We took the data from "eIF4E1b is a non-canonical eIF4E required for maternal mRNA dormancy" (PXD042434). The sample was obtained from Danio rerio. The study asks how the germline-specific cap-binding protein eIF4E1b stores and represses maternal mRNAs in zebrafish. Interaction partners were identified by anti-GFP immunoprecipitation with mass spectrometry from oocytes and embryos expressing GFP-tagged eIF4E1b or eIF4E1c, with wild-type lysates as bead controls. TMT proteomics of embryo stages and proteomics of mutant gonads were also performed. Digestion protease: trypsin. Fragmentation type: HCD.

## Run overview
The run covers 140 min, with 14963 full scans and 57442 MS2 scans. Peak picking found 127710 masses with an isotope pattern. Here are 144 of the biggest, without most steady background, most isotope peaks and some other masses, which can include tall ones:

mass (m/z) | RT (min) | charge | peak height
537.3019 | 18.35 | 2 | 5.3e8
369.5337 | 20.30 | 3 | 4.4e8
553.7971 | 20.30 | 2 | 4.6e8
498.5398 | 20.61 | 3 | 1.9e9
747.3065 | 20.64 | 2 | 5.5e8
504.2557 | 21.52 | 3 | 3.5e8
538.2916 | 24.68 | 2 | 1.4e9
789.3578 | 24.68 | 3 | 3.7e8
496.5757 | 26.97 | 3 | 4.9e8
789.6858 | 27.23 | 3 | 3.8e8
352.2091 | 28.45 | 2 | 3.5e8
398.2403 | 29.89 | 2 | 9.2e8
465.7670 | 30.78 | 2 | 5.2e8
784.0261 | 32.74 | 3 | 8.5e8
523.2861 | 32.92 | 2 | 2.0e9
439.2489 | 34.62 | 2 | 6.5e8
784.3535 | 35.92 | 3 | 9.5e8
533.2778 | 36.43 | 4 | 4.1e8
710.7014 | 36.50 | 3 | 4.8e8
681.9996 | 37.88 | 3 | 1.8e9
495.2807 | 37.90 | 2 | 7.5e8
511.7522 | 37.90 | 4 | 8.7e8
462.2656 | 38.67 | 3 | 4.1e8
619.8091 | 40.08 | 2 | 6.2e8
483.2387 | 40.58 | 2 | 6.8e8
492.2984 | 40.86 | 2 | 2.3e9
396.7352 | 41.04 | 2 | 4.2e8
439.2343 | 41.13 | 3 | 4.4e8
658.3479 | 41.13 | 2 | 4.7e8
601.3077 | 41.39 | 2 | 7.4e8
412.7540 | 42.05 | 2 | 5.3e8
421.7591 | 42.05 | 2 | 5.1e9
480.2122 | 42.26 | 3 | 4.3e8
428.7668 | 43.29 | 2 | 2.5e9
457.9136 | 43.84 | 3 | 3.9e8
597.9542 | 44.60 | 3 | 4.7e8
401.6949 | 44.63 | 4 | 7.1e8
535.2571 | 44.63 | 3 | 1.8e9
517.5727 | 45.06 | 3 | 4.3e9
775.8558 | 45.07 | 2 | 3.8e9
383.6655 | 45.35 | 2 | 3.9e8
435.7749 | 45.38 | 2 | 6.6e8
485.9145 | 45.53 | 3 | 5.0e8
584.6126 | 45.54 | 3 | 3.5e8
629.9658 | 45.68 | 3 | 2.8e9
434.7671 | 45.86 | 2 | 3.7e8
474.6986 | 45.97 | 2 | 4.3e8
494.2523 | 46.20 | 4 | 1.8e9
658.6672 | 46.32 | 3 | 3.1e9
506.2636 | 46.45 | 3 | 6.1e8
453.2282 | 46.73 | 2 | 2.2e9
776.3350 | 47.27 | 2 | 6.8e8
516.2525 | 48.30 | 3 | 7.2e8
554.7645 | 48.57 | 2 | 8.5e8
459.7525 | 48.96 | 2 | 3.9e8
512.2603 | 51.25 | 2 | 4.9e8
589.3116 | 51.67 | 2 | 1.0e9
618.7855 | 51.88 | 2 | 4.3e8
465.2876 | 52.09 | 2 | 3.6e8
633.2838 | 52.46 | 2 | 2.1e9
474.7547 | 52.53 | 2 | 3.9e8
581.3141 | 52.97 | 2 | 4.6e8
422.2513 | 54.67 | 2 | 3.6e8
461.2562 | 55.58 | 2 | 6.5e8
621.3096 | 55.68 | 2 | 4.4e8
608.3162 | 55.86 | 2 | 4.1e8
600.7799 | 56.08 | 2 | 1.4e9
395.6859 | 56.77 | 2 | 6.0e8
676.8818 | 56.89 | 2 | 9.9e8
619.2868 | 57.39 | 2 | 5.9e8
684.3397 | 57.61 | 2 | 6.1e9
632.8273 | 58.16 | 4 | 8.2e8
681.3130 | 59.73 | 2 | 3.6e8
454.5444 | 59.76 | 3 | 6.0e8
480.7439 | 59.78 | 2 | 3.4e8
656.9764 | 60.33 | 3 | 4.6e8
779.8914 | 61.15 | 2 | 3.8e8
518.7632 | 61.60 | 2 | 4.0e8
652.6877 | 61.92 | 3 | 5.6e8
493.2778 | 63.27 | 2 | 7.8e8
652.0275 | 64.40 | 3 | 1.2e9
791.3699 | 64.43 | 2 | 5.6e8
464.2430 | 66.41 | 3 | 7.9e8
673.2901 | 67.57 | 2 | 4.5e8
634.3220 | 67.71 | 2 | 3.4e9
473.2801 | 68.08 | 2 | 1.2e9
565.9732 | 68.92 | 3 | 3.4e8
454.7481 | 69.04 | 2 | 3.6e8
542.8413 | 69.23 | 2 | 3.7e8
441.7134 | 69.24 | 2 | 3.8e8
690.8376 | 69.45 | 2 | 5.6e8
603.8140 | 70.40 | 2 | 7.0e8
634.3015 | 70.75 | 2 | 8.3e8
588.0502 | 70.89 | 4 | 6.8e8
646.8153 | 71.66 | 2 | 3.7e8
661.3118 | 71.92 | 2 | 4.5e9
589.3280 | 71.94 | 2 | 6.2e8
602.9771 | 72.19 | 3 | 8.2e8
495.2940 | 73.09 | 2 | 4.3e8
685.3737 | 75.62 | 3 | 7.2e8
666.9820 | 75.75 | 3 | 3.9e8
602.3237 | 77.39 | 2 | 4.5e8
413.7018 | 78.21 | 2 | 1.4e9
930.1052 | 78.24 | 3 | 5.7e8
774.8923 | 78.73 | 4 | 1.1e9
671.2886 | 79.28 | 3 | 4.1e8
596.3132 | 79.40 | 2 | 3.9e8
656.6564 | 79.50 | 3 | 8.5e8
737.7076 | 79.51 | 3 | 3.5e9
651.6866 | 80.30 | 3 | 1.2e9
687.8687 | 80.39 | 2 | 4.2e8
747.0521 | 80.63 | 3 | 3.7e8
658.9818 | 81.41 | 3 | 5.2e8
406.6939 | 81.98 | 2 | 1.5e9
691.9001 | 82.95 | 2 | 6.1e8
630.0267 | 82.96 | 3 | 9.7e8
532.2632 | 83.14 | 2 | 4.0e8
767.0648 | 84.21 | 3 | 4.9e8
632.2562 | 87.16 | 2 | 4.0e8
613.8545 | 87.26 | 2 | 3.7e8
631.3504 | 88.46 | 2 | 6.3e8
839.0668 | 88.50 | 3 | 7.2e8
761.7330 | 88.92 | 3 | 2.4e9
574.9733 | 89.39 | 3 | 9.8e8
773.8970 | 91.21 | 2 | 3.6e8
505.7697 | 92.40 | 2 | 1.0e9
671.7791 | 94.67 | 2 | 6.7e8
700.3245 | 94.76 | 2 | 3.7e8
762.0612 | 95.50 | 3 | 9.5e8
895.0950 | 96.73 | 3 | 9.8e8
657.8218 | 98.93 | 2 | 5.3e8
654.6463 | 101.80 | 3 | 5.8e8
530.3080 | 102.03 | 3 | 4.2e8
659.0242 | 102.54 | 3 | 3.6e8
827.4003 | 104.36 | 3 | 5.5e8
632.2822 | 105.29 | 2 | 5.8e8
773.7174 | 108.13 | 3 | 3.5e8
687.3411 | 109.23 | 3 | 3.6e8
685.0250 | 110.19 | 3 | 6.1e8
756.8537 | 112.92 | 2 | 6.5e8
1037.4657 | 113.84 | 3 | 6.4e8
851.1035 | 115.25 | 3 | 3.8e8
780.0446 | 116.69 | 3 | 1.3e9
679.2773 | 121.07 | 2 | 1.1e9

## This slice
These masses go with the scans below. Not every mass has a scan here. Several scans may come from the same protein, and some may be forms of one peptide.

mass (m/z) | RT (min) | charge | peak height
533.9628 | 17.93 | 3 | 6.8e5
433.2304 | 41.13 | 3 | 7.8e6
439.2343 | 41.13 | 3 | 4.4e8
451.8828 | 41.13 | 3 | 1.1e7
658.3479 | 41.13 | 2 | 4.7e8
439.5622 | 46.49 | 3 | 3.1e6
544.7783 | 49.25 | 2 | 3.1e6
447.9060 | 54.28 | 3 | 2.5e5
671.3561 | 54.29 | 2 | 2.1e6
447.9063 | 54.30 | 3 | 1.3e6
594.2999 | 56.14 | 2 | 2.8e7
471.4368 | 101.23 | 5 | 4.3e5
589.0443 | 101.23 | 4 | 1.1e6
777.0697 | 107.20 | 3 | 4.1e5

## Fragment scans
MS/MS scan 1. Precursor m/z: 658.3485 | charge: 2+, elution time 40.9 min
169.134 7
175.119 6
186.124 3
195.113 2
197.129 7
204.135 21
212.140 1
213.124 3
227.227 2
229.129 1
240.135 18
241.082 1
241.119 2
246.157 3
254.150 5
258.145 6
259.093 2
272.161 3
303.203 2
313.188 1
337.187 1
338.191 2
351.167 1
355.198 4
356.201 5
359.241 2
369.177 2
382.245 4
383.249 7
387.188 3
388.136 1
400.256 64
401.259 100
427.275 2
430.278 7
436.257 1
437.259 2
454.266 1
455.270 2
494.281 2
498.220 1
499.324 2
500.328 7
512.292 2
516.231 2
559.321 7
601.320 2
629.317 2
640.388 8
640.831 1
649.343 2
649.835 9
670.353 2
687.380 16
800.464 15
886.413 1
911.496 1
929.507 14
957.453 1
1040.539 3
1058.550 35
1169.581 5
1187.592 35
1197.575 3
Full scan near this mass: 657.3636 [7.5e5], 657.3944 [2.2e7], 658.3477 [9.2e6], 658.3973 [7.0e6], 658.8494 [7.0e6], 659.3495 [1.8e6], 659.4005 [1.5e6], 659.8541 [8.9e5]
Fragment ions:
175.119 → y1 +R
246.157 → y2 +A
359.241 → y3 +L
430.278 → y4 +A
559.321 → y5 +E
687.380 → y6 +Q
800.464 → y7 +L
929.507 → y8 +E
1058.550 → y9 +E
1187.592 → y10 +E
258.145 → b2 +KE
387.188 → b3 +E
516.231 → b4 +E
629.317 → b5 +L
886.413 → b7 +QE
957.453 → b8 +A
229.129 → y2-NH3
670.353 → y6-NH3
911.496 → y8-H2O
1040.539 → y9-H2O
1169.581 → y10-H2O
240.135 → b2-H2O
241.119 → b2-NH3
369.177 → b3-H2O
498.220 → b4-H2O
601.320 → a5
649.343 → parent-H2O^2+
649.835 → parent-NH3^2+
241.082 → int. EE-H2O
259.093 → int. EE
388.136 → int. EEE
Assignment: KEEELQEALAR
Estimated probability: 0.99
Other candidates: nothing close

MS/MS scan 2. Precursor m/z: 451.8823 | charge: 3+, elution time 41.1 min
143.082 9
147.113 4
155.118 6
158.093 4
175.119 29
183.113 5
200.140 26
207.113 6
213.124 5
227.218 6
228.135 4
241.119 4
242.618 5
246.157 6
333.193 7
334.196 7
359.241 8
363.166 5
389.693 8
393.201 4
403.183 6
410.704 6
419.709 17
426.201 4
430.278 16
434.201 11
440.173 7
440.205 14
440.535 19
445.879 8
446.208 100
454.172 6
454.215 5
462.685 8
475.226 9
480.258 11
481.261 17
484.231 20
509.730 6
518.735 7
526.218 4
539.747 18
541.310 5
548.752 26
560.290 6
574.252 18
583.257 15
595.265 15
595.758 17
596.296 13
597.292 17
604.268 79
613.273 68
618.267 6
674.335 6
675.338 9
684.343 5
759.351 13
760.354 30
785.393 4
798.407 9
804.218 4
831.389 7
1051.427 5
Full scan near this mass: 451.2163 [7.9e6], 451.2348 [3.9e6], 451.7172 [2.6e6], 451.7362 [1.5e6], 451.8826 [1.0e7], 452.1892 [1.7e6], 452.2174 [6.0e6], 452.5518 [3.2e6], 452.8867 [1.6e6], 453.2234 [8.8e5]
Relative to scan 1, the neutral mass is about 37.94 Da heavier. The peaks in common include scan 1's y1, y2, y3 and y4.
Fragment ions:
175.119 → y1 +R
246.157 → y2 +A
359.241 → y3 +L
430.278 → y4 +A
363.166 → y6^2+ +QE[Cation:Ca]
419.709 → y7^2+ +L
484.231 → y8^2+ +E
548.752 → y9^2+ +E
613.273 → y10^2+ +E
462.685 → b7^2+
158.093 → y1-NH3
410.704 → y7-H2O^2+
475.226 → y8-H2O^2+
539.747 → y9-H2O^2+
604.268 → y10-H2O^2+
241.119 → b2-NH3
454.172 → b7-NH3^2+
445.879 → parent-H2O^3+
446.208 → parent-NH3^3+
Assignment: KEEELQEALAR with a calcium ion in place of two protons (+37.947 Da); the site is not settled
Estimated probability: 0.90
Other candidates: nothing close

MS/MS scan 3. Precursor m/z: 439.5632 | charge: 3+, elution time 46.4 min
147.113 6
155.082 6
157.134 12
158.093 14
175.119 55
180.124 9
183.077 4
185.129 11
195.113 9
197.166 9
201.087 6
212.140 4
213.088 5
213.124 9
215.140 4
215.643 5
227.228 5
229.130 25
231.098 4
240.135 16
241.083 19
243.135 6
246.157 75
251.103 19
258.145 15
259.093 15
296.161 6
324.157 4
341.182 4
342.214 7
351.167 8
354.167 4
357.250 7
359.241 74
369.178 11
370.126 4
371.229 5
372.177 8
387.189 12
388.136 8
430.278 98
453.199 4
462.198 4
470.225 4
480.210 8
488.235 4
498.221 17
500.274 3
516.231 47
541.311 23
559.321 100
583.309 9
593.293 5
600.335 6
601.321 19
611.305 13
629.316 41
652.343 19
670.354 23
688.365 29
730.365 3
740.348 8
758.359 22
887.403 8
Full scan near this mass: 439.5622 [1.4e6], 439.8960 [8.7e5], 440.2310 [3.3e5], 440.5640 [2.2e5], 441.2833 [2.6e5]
Compared with scan 1, this peptide measures about 0.99 Da heavier. The peaks in common include scan 1's b3, b4, b5, y1, y2, y3, y4 and y5. Shifted by that mass: that scan's b7 to 887.403, y6 to 688.365.
Fragment ions:
175.119 → y1 +R
246.157 → y2 +A
359.241 → y3 +L
180.124 → y3^2+
430.278 → y4 +A
215.643 → y4^2+
559.321 → y5 +E
688.365 → y6 +Q[Deamidated]
258.145 → b2 +KE
387.189 → b3 +E
516.231 → b4 +E
629.316 → b5 +L
758.359 → b6 +Q[Deamidated]
887.403 → b7 +E
158.093 → y1-NH3
229.130 → y2-NH3
342.214 → y3-NH3
541.311 → y5-H2O
670.354 → y6-H2O
240.135 → b2-H2O
369.178 → b3-H2O
498.221 → b4-H2O
611.305 → b5-H2O
740.348 → b6-H2O
488.235 → a4
601.321 → a5
730.365 → a6
157.134 → int. AL-CO
183.077 → int. EA-H2O
185.129 → int. AL
201.087 → int. EA
215.140 → int. EL-CO
231.098 → int. EE-CO
241.083 → int. EE-H2O
243.135 → int. EL
259.093 → int. EE
354.167 → int. EEL-H2O
370.126 → int. EEE-H2O
372.177 → int. EEL
388.136 → int. EEE
Assignment: KEEELQ[Deamidated]EALAR
Estimated probability: 0.95
Other candidates: nothing close

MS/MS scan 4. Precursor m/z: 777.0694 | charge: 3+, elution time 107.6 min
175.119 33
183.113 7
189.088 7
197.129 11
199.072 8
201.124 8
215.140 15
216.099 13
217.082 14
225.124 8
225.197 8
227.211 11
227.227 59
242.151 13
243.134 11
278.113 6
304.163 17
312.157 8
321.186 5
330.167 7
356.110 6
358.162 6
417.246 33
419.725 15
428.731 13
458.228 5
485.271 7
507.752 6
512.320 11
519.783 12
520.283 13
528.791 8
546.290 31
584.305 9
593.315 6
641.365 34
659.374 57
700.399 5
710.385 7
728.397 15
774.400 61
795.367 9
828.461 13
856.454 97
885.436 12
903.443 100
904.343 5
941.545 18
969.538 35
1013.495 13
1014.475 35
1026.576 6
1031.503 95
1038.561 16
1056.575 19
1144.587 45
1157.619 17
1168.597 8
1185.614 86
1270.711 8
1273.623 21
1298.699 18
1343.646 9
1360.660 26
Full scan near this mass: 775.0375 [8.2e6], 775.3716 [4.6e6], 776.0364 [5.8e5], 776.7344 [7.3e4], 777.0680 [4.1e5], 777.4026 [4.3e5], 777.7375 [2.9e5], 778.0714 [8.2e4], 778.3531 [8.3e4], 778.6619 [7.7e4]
Fragment ions:
175.119 → y1 +R
304.163 → y2 +E
417.246 → y3 +L
546.290 → y4 +E
659.374 → y5 +L
774.400 → y6 +D
903.443 → y7 +E
1031.503 → y8 +Q
1144.587 → y9 +L
1273.623 → y10 +E
1360.660 → y11 +S
512.320 → b4
641.365 → b5 +E
321.186 → b5^2+
728.397 → b6 +S
856.454 → b7 +Q
428.731 → b7^2+
969.538 → b8 +L
485.271 → b8^2+
1056.575 → b9 +S
528.791 → b9^2+
1185.614 → b10 +E
593.315 → b10^2+
1298.699 → b11 +L
885.436 → y7-H2O
1013.495 → y8-H2O
1014.475 → y8-NH3
1343.646 → y11-NH3
710.385 → b6-H2O
419.725 → b7-H2O^2+
1038.561 → b9-H2O
519.783 → b9-H2O^2+
1168.597 → b10-NH3
584.305 → b10-H2O^2+
700.399 → a6
828.461 → a7
941.545 → a8
1157.619 → a10
1270.711 → a11
183.113 → int. LS-H2O
189.088 → int. ES-CO
199.072 → int. ES-H2O
201.124 → int. LS
215.140 → int. EL-CO
216.099 → int. SQ
217.082 → int. ES
225.124 → int. EL-H2O
242.151 → int. QL
243.134 → int. EL
312.157 → int. LES-H2O
330.167 → int. LES
358.162 → int. EDL
458.228 → int. LESQ
520.283 → b9-H2O^2+ 13C
Assignment: IRELESQLSELQEDLELER
Estimated probability: 0.99
Other candidates: nothing close

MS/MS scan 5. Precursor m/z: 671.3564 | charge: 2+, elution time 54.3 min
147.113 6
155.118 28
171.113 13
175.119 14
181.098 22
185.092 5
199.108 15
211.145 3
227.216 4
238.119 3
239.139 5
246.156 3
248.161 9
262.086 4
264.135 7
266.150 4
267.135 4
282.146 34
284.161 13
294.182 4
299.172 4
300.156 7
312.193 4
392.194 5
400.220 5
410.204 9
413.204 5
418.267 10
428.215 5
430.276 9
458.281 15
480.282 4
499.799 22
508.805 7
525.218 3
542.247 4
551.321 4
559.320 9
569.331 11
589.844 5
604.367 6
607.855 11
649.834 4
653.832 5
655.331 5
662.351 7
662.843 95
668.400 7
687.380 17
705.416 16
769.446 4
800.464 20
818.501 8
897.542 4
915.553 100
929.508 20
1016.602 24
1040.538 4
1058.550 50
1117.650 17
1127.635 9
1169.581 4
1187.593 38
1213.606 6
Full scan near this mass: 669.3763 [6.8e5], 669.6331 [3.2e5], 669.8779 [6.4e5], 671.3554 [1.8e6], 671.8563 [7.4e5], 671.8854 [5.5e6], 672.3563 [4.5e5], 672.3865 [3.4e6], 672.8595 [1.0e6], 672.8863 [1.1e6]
Relative to scan 1, the neutral mass is about 26.02 Da heavier. Recurring here: scan 1's y2, y4, y5, y6, y7, y8, y9 and y10. Shifted by that mass: that scan's b2 to 284.161, b3 to 413.204, b4 to 542.247, b5 to 655.331.
Fragment ions:
175.119 → y1 +R
246.156 → y2 +A
430.276 → y4 +AL
559.320 → y5 +E
687.380 → y6 +Q
800.464 → y7 +L
929.508 → y8 +E
1058.550 → y9 +E
1187.593 → y10 +E
155.118 → b1 +[Delta:H(2)C(2)]-K
284.161 → b2 +E
413.204 → b3 +E
542.247 → b4 +E
655.331 → b5 +L
1040.538 → y9-H2O
1169.581 → y10-H2O
266.150 → b2-H2O
267.135 → b2-NH3
525.218 → b4-NH3
662.351 → parent-H2O^2+
662.843 → parent-NH3^2+
Assignment: [Delta:H(2)C(2)]-KEEELQEALAR
Estimated probability: 0.90
Other candidates: nothing close

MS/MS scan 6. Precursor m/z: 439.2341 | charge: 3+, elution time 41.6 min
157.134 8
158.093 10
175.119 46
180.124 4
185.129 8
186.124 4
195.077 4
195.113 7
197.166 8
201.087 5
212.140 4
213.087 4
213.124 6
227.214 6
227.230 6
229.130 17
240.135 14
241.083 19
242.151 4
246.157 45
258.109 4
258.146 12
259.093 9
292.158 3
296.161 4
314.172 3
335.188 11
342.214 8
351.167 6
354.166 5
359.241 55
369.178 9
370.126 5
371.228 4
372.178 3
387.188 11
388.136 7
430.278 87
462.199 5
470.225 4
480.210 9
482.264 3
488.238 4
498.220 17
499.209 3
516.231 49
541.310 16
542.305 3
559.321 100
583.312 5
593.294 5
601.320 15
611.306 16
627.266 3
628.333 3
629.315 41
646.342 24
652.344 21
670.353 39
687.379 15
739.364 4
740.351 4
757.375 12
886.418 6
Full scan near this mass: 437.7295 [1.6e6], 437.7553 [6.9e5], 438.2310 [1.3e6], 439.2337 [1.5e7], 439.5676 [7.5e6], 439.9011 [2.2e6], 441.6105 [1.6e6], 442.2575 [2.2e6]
Same neutral mass as scan 1, at another charge. Recurring here: that scan's b5, b7, y1, y2, y3, y4, y5 and y6.
Fragment ions:
175.119 → y1 +R
246.157 → y2 +A
359.241 → y3 +L
180.124 → y3^2+
430.278 → y4 +A
559.321 → y5 +E
687.379 → y6 +Q
258.146 → b2 +KE
387.188 → b3 +E
516.231 → b4 +E
629.315 → b5 +L
757.375 → b6 +Q
886.418 → b7 +E
158.093 → y1-NH3
229.130 → y2-NH3
342.214 → y3-NH3
541.310 → y5-H2O
670.353 → y6-NH3
335.188 → y6-H2O^2+
240.135 → b2-H2O
369.178 → b3-H2O
498.220 → b4-H2O
499.209 → b4-NH3
611.306 → b5-H2O
739.364 → b6-H2O
740.351 → b6-NH3
470.225 → b8-H2O^2+
488.238 → a4
601.320 → a5
157.134 → int. AL-CO
185.129 → int. AL
201.087 → int. EA
241.083 → int. EE-H2O
242.151 → int. LQ
258.109 → int. QE
259.093 → int. EE
296.161 → int. EAL-H2O
314.172 → int. EAL
354.166 → int. EEL-H2O
370.126 → int. EEE-H2O
372.178 → int. EEL
388.136 → int. EEE
Assignment: KEEELQEALAR
Estimated probability: 0.98
Other candidates: nothing close

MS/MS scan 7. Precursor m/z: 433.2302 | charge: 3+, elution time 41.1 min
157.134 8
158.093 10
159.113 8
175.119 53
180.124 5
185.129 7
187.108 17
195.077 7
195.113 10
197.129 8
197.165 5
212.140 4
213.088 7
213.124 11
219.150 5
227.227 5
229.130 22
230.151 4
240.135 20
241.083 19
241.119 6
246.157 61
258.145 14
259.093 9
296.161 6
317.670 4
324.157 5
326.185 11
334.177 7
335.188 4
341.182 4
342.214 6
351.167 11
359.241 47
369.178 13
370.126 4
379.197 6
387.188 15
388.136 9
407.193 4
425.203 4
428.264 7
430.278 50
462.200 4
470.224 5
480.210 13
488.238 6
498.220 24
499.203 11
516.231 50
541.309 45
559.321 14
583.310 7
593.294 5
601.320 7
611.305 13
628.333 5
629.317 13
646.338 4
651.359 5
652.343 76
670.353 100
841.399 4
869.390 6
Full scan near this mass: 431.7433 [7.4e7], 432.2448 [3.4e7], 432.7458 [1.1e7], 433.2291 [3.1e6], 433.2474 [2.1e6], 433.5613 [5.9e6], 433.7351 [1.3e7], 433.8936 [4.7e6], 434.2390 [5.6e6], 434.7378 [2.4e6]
Relative to scan 6, the neutral mass is about 18.01 Da lighter. The peaks in common include scan 6's b3, b4, b5, y1, y2, y3, y3^2+ and y4. Moved by the same mass: that scan's y5 to 541.309.
Fragment ions:
175.119 → y1 +R
246.157 → y2 +A
359.241 → y3 +L
180.124 → y3^2+
430.278 → y4 +A
541.309 → y5 +E[Dehydrated]
335.188 → y6^2+ +Q
258.145 → b2 +KE
387.188 → b3 +E
516.231 → b4 +E
629.317 → b5 +L
470.224 → b8^2+ +QE[Dehydrated]A
158.093 → y1-NH3
229.130 → y2-NH3
342.214 → y3-NH3
651.359 → y6-H2O
652.343 → y6-NH3
326.185 → y6-H2O^2+
240.135 → b2-H2O
241.119 → b2-NH3
369.178 → b3-H2O
498.220 → b4-H2O
499.203 → b4-NH3
611.305 → b5-H2O
230.151 → a2
488.238 → a4
601.320 → a5
157.134 → int. AL-CO
185.129 → int. AL
241.083 → int. EE-H2O
259.093 → int. EE
296.161 → int. E[Dehydrated]AL
370.126 → int. EEE-H2O
388.136 → int. EEE
Assignment: KEEELQE[Dehydrated]ALAR
Estimated probability: 0.85
Other candidates: nothing close

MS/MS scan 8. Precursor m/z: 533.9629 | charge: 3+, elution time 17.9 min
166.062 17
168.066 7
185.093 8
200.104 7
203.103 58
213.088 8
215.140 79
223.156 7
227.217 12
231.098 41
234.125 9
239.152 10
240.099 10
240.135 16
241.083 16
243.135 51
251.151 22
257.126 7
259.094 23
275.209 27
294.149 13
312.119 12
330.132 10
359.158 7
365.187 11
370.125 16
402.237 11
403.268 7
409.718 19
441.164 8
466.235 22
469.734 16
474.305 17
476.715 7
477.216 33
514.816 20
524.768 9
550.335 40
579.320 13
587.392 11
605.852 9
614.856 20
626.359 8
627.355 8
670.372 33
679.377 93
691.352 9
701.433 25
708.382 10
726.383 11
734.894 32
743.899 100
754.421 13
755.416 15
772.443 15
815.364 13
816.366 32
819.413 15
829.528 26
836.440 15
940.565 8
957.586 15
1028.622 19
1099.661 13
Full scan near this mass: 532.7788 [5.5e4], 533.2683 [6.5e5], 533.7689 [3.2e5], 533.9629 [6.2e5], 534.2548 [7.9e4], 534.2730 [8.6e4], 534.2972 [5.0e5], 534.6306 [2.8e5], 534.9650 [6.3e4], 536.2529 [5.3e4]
Fragment ions:
275.209 → y2 +KK
403.268 → y3 +Q
474.305 → y4 +A
587.392 → y5 +L
701.433 → y6 +N
829.528 → y7 +K
957.586 → y8 +Q
1028.622 → y9 +A
514.816 → y9^2+
1099.661 → y10 +A
550.335 → y10^2+
614.856 → y11^2+ +E
679.377 → y12^2+ +E
743.899 → y13^2+ +E
243.135 → b2 +IE
940.565 → y8-NH3
605.852 → y11-H2O^2+
670.372 → y12-H2O^2+
734.894 → y13-H2O^2+
215.140 → a2
200.104 → int. AQ
231.098 → int. EE-CO
241.083 → int. EE-H2O
259.094 → int. EE
312.119 → int. EEA-H2O
330.132 → int. EEA
Assignment: IEEEAAQKNLAQKK
Estimated probability: 0.99
Other candidates: nothing close

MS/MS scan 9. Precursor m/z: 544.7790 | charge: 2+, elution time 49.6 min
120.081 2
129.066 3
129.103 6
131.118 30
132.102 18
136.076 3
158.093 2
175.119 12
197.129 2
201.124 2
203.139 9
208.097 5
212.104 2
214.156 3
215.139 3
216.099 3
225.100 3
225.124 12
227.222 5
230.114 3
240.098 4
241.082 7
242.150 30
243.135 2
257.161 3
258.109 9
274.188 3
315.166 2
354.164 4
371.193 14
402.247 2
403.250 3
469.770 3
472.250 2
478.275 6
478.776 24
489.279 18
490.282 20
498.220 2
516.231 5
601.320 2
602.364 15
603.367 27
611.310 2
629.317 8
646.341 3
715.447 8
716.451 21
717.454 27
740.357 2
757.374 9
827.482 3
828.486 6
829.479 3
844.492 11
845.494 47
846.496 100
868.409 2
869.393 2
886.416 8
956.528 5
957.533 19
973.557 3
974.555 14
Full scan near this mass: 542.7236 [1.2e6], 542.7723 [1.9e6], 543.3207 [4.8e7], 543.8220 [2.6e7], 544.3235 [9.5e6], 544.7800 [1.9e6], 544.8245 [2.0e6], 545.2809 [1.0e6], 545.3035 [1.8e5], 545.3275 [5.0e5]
Against scan 6, the neutral mass is about 227.14 Da lighter. Shared peaks include that scan's b4, b5, b6 and b7. Shifted by that mass: scan 6's y3 to 132.102 (y1 here), y4 to 203.139 (y2 here).
Fragment ions:
132.102 → y1 +L
203.139 → y2 +A
516.231 → b4
629.317 → b5 +L
757.374 → b6 +Q
886.416 → b7 +E
498.220 → b4-H2O
611.310 → b5-H2O
868.409 → b7-H2O
869.393 → b7-NH3
601.320 → a5
Assignment: KEEELQEAL
Estimated probability: 0.90
Other candidates: nothing close

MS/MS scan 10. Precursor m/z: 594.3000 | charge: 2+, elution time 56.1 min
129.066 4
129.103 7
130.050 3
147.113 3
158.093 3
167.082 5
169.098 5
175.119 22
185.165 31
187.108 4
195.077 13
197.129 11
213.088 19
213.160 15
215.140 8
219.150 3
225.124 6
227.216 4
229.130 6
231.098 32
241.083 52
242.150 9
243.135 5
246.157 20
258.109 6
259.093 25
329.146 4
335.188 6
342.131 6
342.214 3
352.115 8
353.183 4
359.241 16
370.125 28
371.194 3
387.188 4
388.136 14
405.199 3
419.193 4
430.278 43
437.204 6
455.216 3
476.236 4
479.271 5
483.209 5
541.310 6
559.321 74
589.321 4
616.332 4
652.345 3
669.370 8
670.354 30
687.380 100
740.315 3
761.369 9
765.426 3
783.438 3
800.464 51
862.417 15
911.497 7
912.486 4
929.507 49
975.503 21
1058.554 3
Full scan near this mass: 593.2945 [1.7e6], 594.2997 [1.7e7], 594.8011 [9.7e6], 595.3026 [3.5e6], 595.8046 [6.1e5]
Compared with scan 6, this peptide measures about 128.10 Da lighter. Recurring here: scan 6's y1, y2, y3, y4, y5 and y6. Shifted by that mass: scan 6's b3 to 259.093 (b2 here), b4 to 388.136 (b3 here).
Fragment ions:
175.119 → y1 +R
246.157 → y2 +A
359.241 → y3 +L
430.278 → y4 +A
559.321 → y5 +E
687.380 → y6 +Q
800.464 → y7 +L
929.507 → y8 +E
1058.554 → y9 +E
259.093 → b2 +EE
388.136 → b3 +E
158.093 → y1-NH3
229.130 → y2-NH3
342.214 → y3-NH3
541.310 → y5-H2O
669.370 → y6-H2O
670.354 → y6-NH3
335.188 → y6-H2O^2+
783.438 → y7-NH3
911.497 → y8-H2O
912.486 → y8-NH3
241.083 → b2-H2O
370.125 → b3-H2O
483.209 → b4-H2O
740.315 → b6-H2O
231.098 → a2
215.140 → int. EL-CO
225.124 → int. EL-H2O
242.150 → int. LQ
243.135 → int. EL
258.109 → int. QE
329.146 → int. QEA
353.183 → int. ELQ-H2O
371.194 → int. ELQ
Assignment: EEELQEALAR
Estimated probability: 0.99
Other candidates: nothing close
Probably mixed in: VILTGDLAEEK (2+), giving y1 147.113, b2 213.160, y3 405.199, y4 476.236, y5 589.321, y7 761.369, y8 862.417, y9 975.503

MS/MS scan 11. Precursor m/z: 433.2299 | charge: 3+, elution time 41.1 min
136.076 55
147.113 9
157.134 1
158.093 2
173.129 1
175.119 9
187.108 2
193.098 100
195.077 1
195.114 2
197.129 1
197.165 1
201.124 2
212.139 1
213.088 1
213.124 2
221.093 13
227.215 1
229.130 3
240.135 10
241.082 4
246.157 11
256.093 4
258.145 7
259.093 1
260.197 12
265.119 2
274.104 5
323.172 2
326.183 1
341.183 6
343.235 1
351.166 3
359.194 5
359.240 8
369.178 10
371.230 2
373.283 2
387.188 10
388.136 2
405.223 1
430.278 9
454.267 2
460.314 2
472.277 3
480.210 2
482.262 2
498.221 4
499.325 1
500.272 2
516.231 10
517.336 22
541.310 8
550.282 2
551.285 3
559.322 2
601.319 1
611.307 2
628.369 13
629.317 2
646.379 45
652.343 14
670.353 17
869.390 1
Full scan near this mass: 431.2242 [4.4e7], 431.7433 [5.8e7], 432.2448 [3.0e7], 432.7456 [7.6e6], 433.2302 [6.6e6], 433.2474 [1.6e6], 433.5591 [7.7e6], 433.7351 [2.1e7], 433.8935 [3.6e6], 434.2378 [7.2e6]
Fragment ions:
175.119 → y1 +R
246.157 → y2 +A
359.240 → y3 +L
430.278 → y4 +A
541.310 → y5 +E[Dehydrated]
258.145 → b2 +KE
387.188 → b3 +E
516.231 → b4 +E
629.317 → b5 +L
158.093 → y1-NH3
229.130 → y2-NH3
652.343 → y6-NH3
326.183 → y6-H2O^2+
240.135 → b2-H2O
369.178 → b3-H2O
498.221 → b4-H2O
611.307 → b5-H2O
359.194 → a3
601.319 → a5
388.136 → int. EEE
Assignment: KEEELQE[Dehydrated]ALAR
Estimated probability: 0.45
Other candidates: KEEE[Dehydrated]LQEALAR (0.20); KEE[Dehydrated]ELQEALAR (0.15)
Positional isomers that this scan does not fully resolve.

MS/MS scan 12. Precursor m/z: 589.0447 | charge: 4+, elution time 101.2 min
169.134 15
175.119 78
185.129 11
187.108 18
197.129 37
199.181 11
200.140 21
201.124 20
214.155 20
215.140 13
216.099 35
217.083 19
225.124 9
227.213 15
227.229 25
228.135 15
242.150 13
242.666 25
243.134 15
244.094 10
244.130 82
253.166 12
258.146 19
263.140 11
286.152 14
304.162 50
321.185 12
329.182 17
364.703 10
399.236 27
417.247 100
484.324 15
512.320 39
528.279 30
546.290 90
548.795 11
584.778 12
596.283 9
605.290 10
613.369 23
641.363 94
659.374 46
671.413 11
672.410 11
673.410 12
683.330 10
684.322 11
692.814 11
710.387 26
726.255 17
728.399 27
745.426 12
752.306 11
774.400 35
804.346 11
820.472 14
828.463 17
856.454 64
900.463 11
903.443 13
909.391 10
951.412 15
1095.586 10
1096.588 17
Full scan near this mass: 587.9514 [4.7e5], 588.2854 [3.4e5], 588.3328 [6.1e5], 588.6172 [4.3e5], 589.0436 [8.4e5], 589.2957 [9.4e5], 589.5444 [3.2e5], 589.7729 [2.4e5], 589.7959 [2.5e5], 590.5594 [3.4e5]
Compared with scan 4, the neutral mass is about 23.96 Da heavier. Shared peaks include scan 4's b7, y1, y2, y3, y4, y5, y6 and y7. Shifted by that mass, divided by the ion's charge: scan 4's b10^2+ to 605.290.
Fragment ions:
175.119 → y1 +R
304.162 → y2 +E
417.247 → y3 +L
546.290 → y4 +E
659.374 → y5 +L
774.400 → y6 +D
903.443 → y7 +E
692.814 → y11^2+
399.236 → b3 +IRE
512.320 → b4 +L
641.363 → b5 +E
321.185 → b5^2+
728.399 → b6 +S
364.703 → b6^2+
856.454 → b7 +Q
605.290 → b10^2+ +LSE[Cation:Al]
286.152 → y2-H2O
528.279 → y4-H2O
253.166 → b2-NH3
710.387 → b6-H2O
596.283 → b10-H2O^2+
484.324 → a4
613.369 → a5
828.463 → a7
201.124 → int. LS
214.155 → int. QL-CO
215.140 → int. EL-CO
216.099 → int. SQ
217.083 → int. ES
225.124 → int. EL-H2O
242.150 → int. QL
243.134 → int. EL
329.182 → int. SQL
Assignment: IRELESQLSELQEDLELER, carrying an aluminium ion in place of three protons (+23.958 Da) at an undetermined site
Estimated probability: 0.90
Other candidates: nothing close

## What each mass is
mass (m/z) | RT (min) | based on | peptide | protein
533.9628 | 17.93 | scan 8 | IEEEAAQKNLAQKK | myh9b
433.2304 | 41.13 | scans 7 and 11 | KEEELQE[Dehydrated]ALAR | myh9b
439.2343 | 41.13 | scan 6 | KEEELQEALAR | myh9b
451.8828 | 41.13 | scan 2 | KEEELQEALAR + a calcium ion in place of two protons (+37.947 Da) (site open) | myh9b
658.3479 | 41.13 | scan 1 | KEEELQEALAR | myh9b
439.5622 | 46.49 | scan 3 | KEEELQ[Deamidated]EALAR | myh9b
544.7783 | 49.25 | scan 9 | KEEELQEAL | myh9b
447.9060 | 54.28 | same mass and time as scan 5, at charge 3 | [Delta:H(2)C(2)]-KEEELQEALAR | myh9b
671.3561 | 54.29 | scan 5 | [Delta:H(2)C(2)]-KEEELQEALAR | myh9b
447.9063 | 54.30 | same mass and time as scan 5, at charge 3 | [Delta:H(2)C(2)]-KEEELQEALAR | myh9b
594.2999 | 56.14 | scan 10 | EEELQEALAR | myh9b
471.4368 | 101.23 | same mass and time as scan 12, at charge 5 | IRELESQLSELQEDLELER with an aluminium ion in place of three protons (+23.958 Da) (unlocalised) | myh9b
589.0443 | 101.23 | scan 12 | IRELESQLSELQEDLELER and an aluminium ion in place of three protons (+23.958 Da), position not fixed by the fragments | myh9b
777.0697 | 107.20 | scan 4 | IRELESQLSELQEDLELER | myh9b

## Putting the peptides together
- Scans 1, 2, 3, 4, 5, 6, 7, 8, 9, 10 and 12: 5 peptides of Myosin-9 isoform X1 (myh9b, A0AC58J082). These scans cover residues 1084-1127 of its 1960 residues. Scan 11 may belong here too.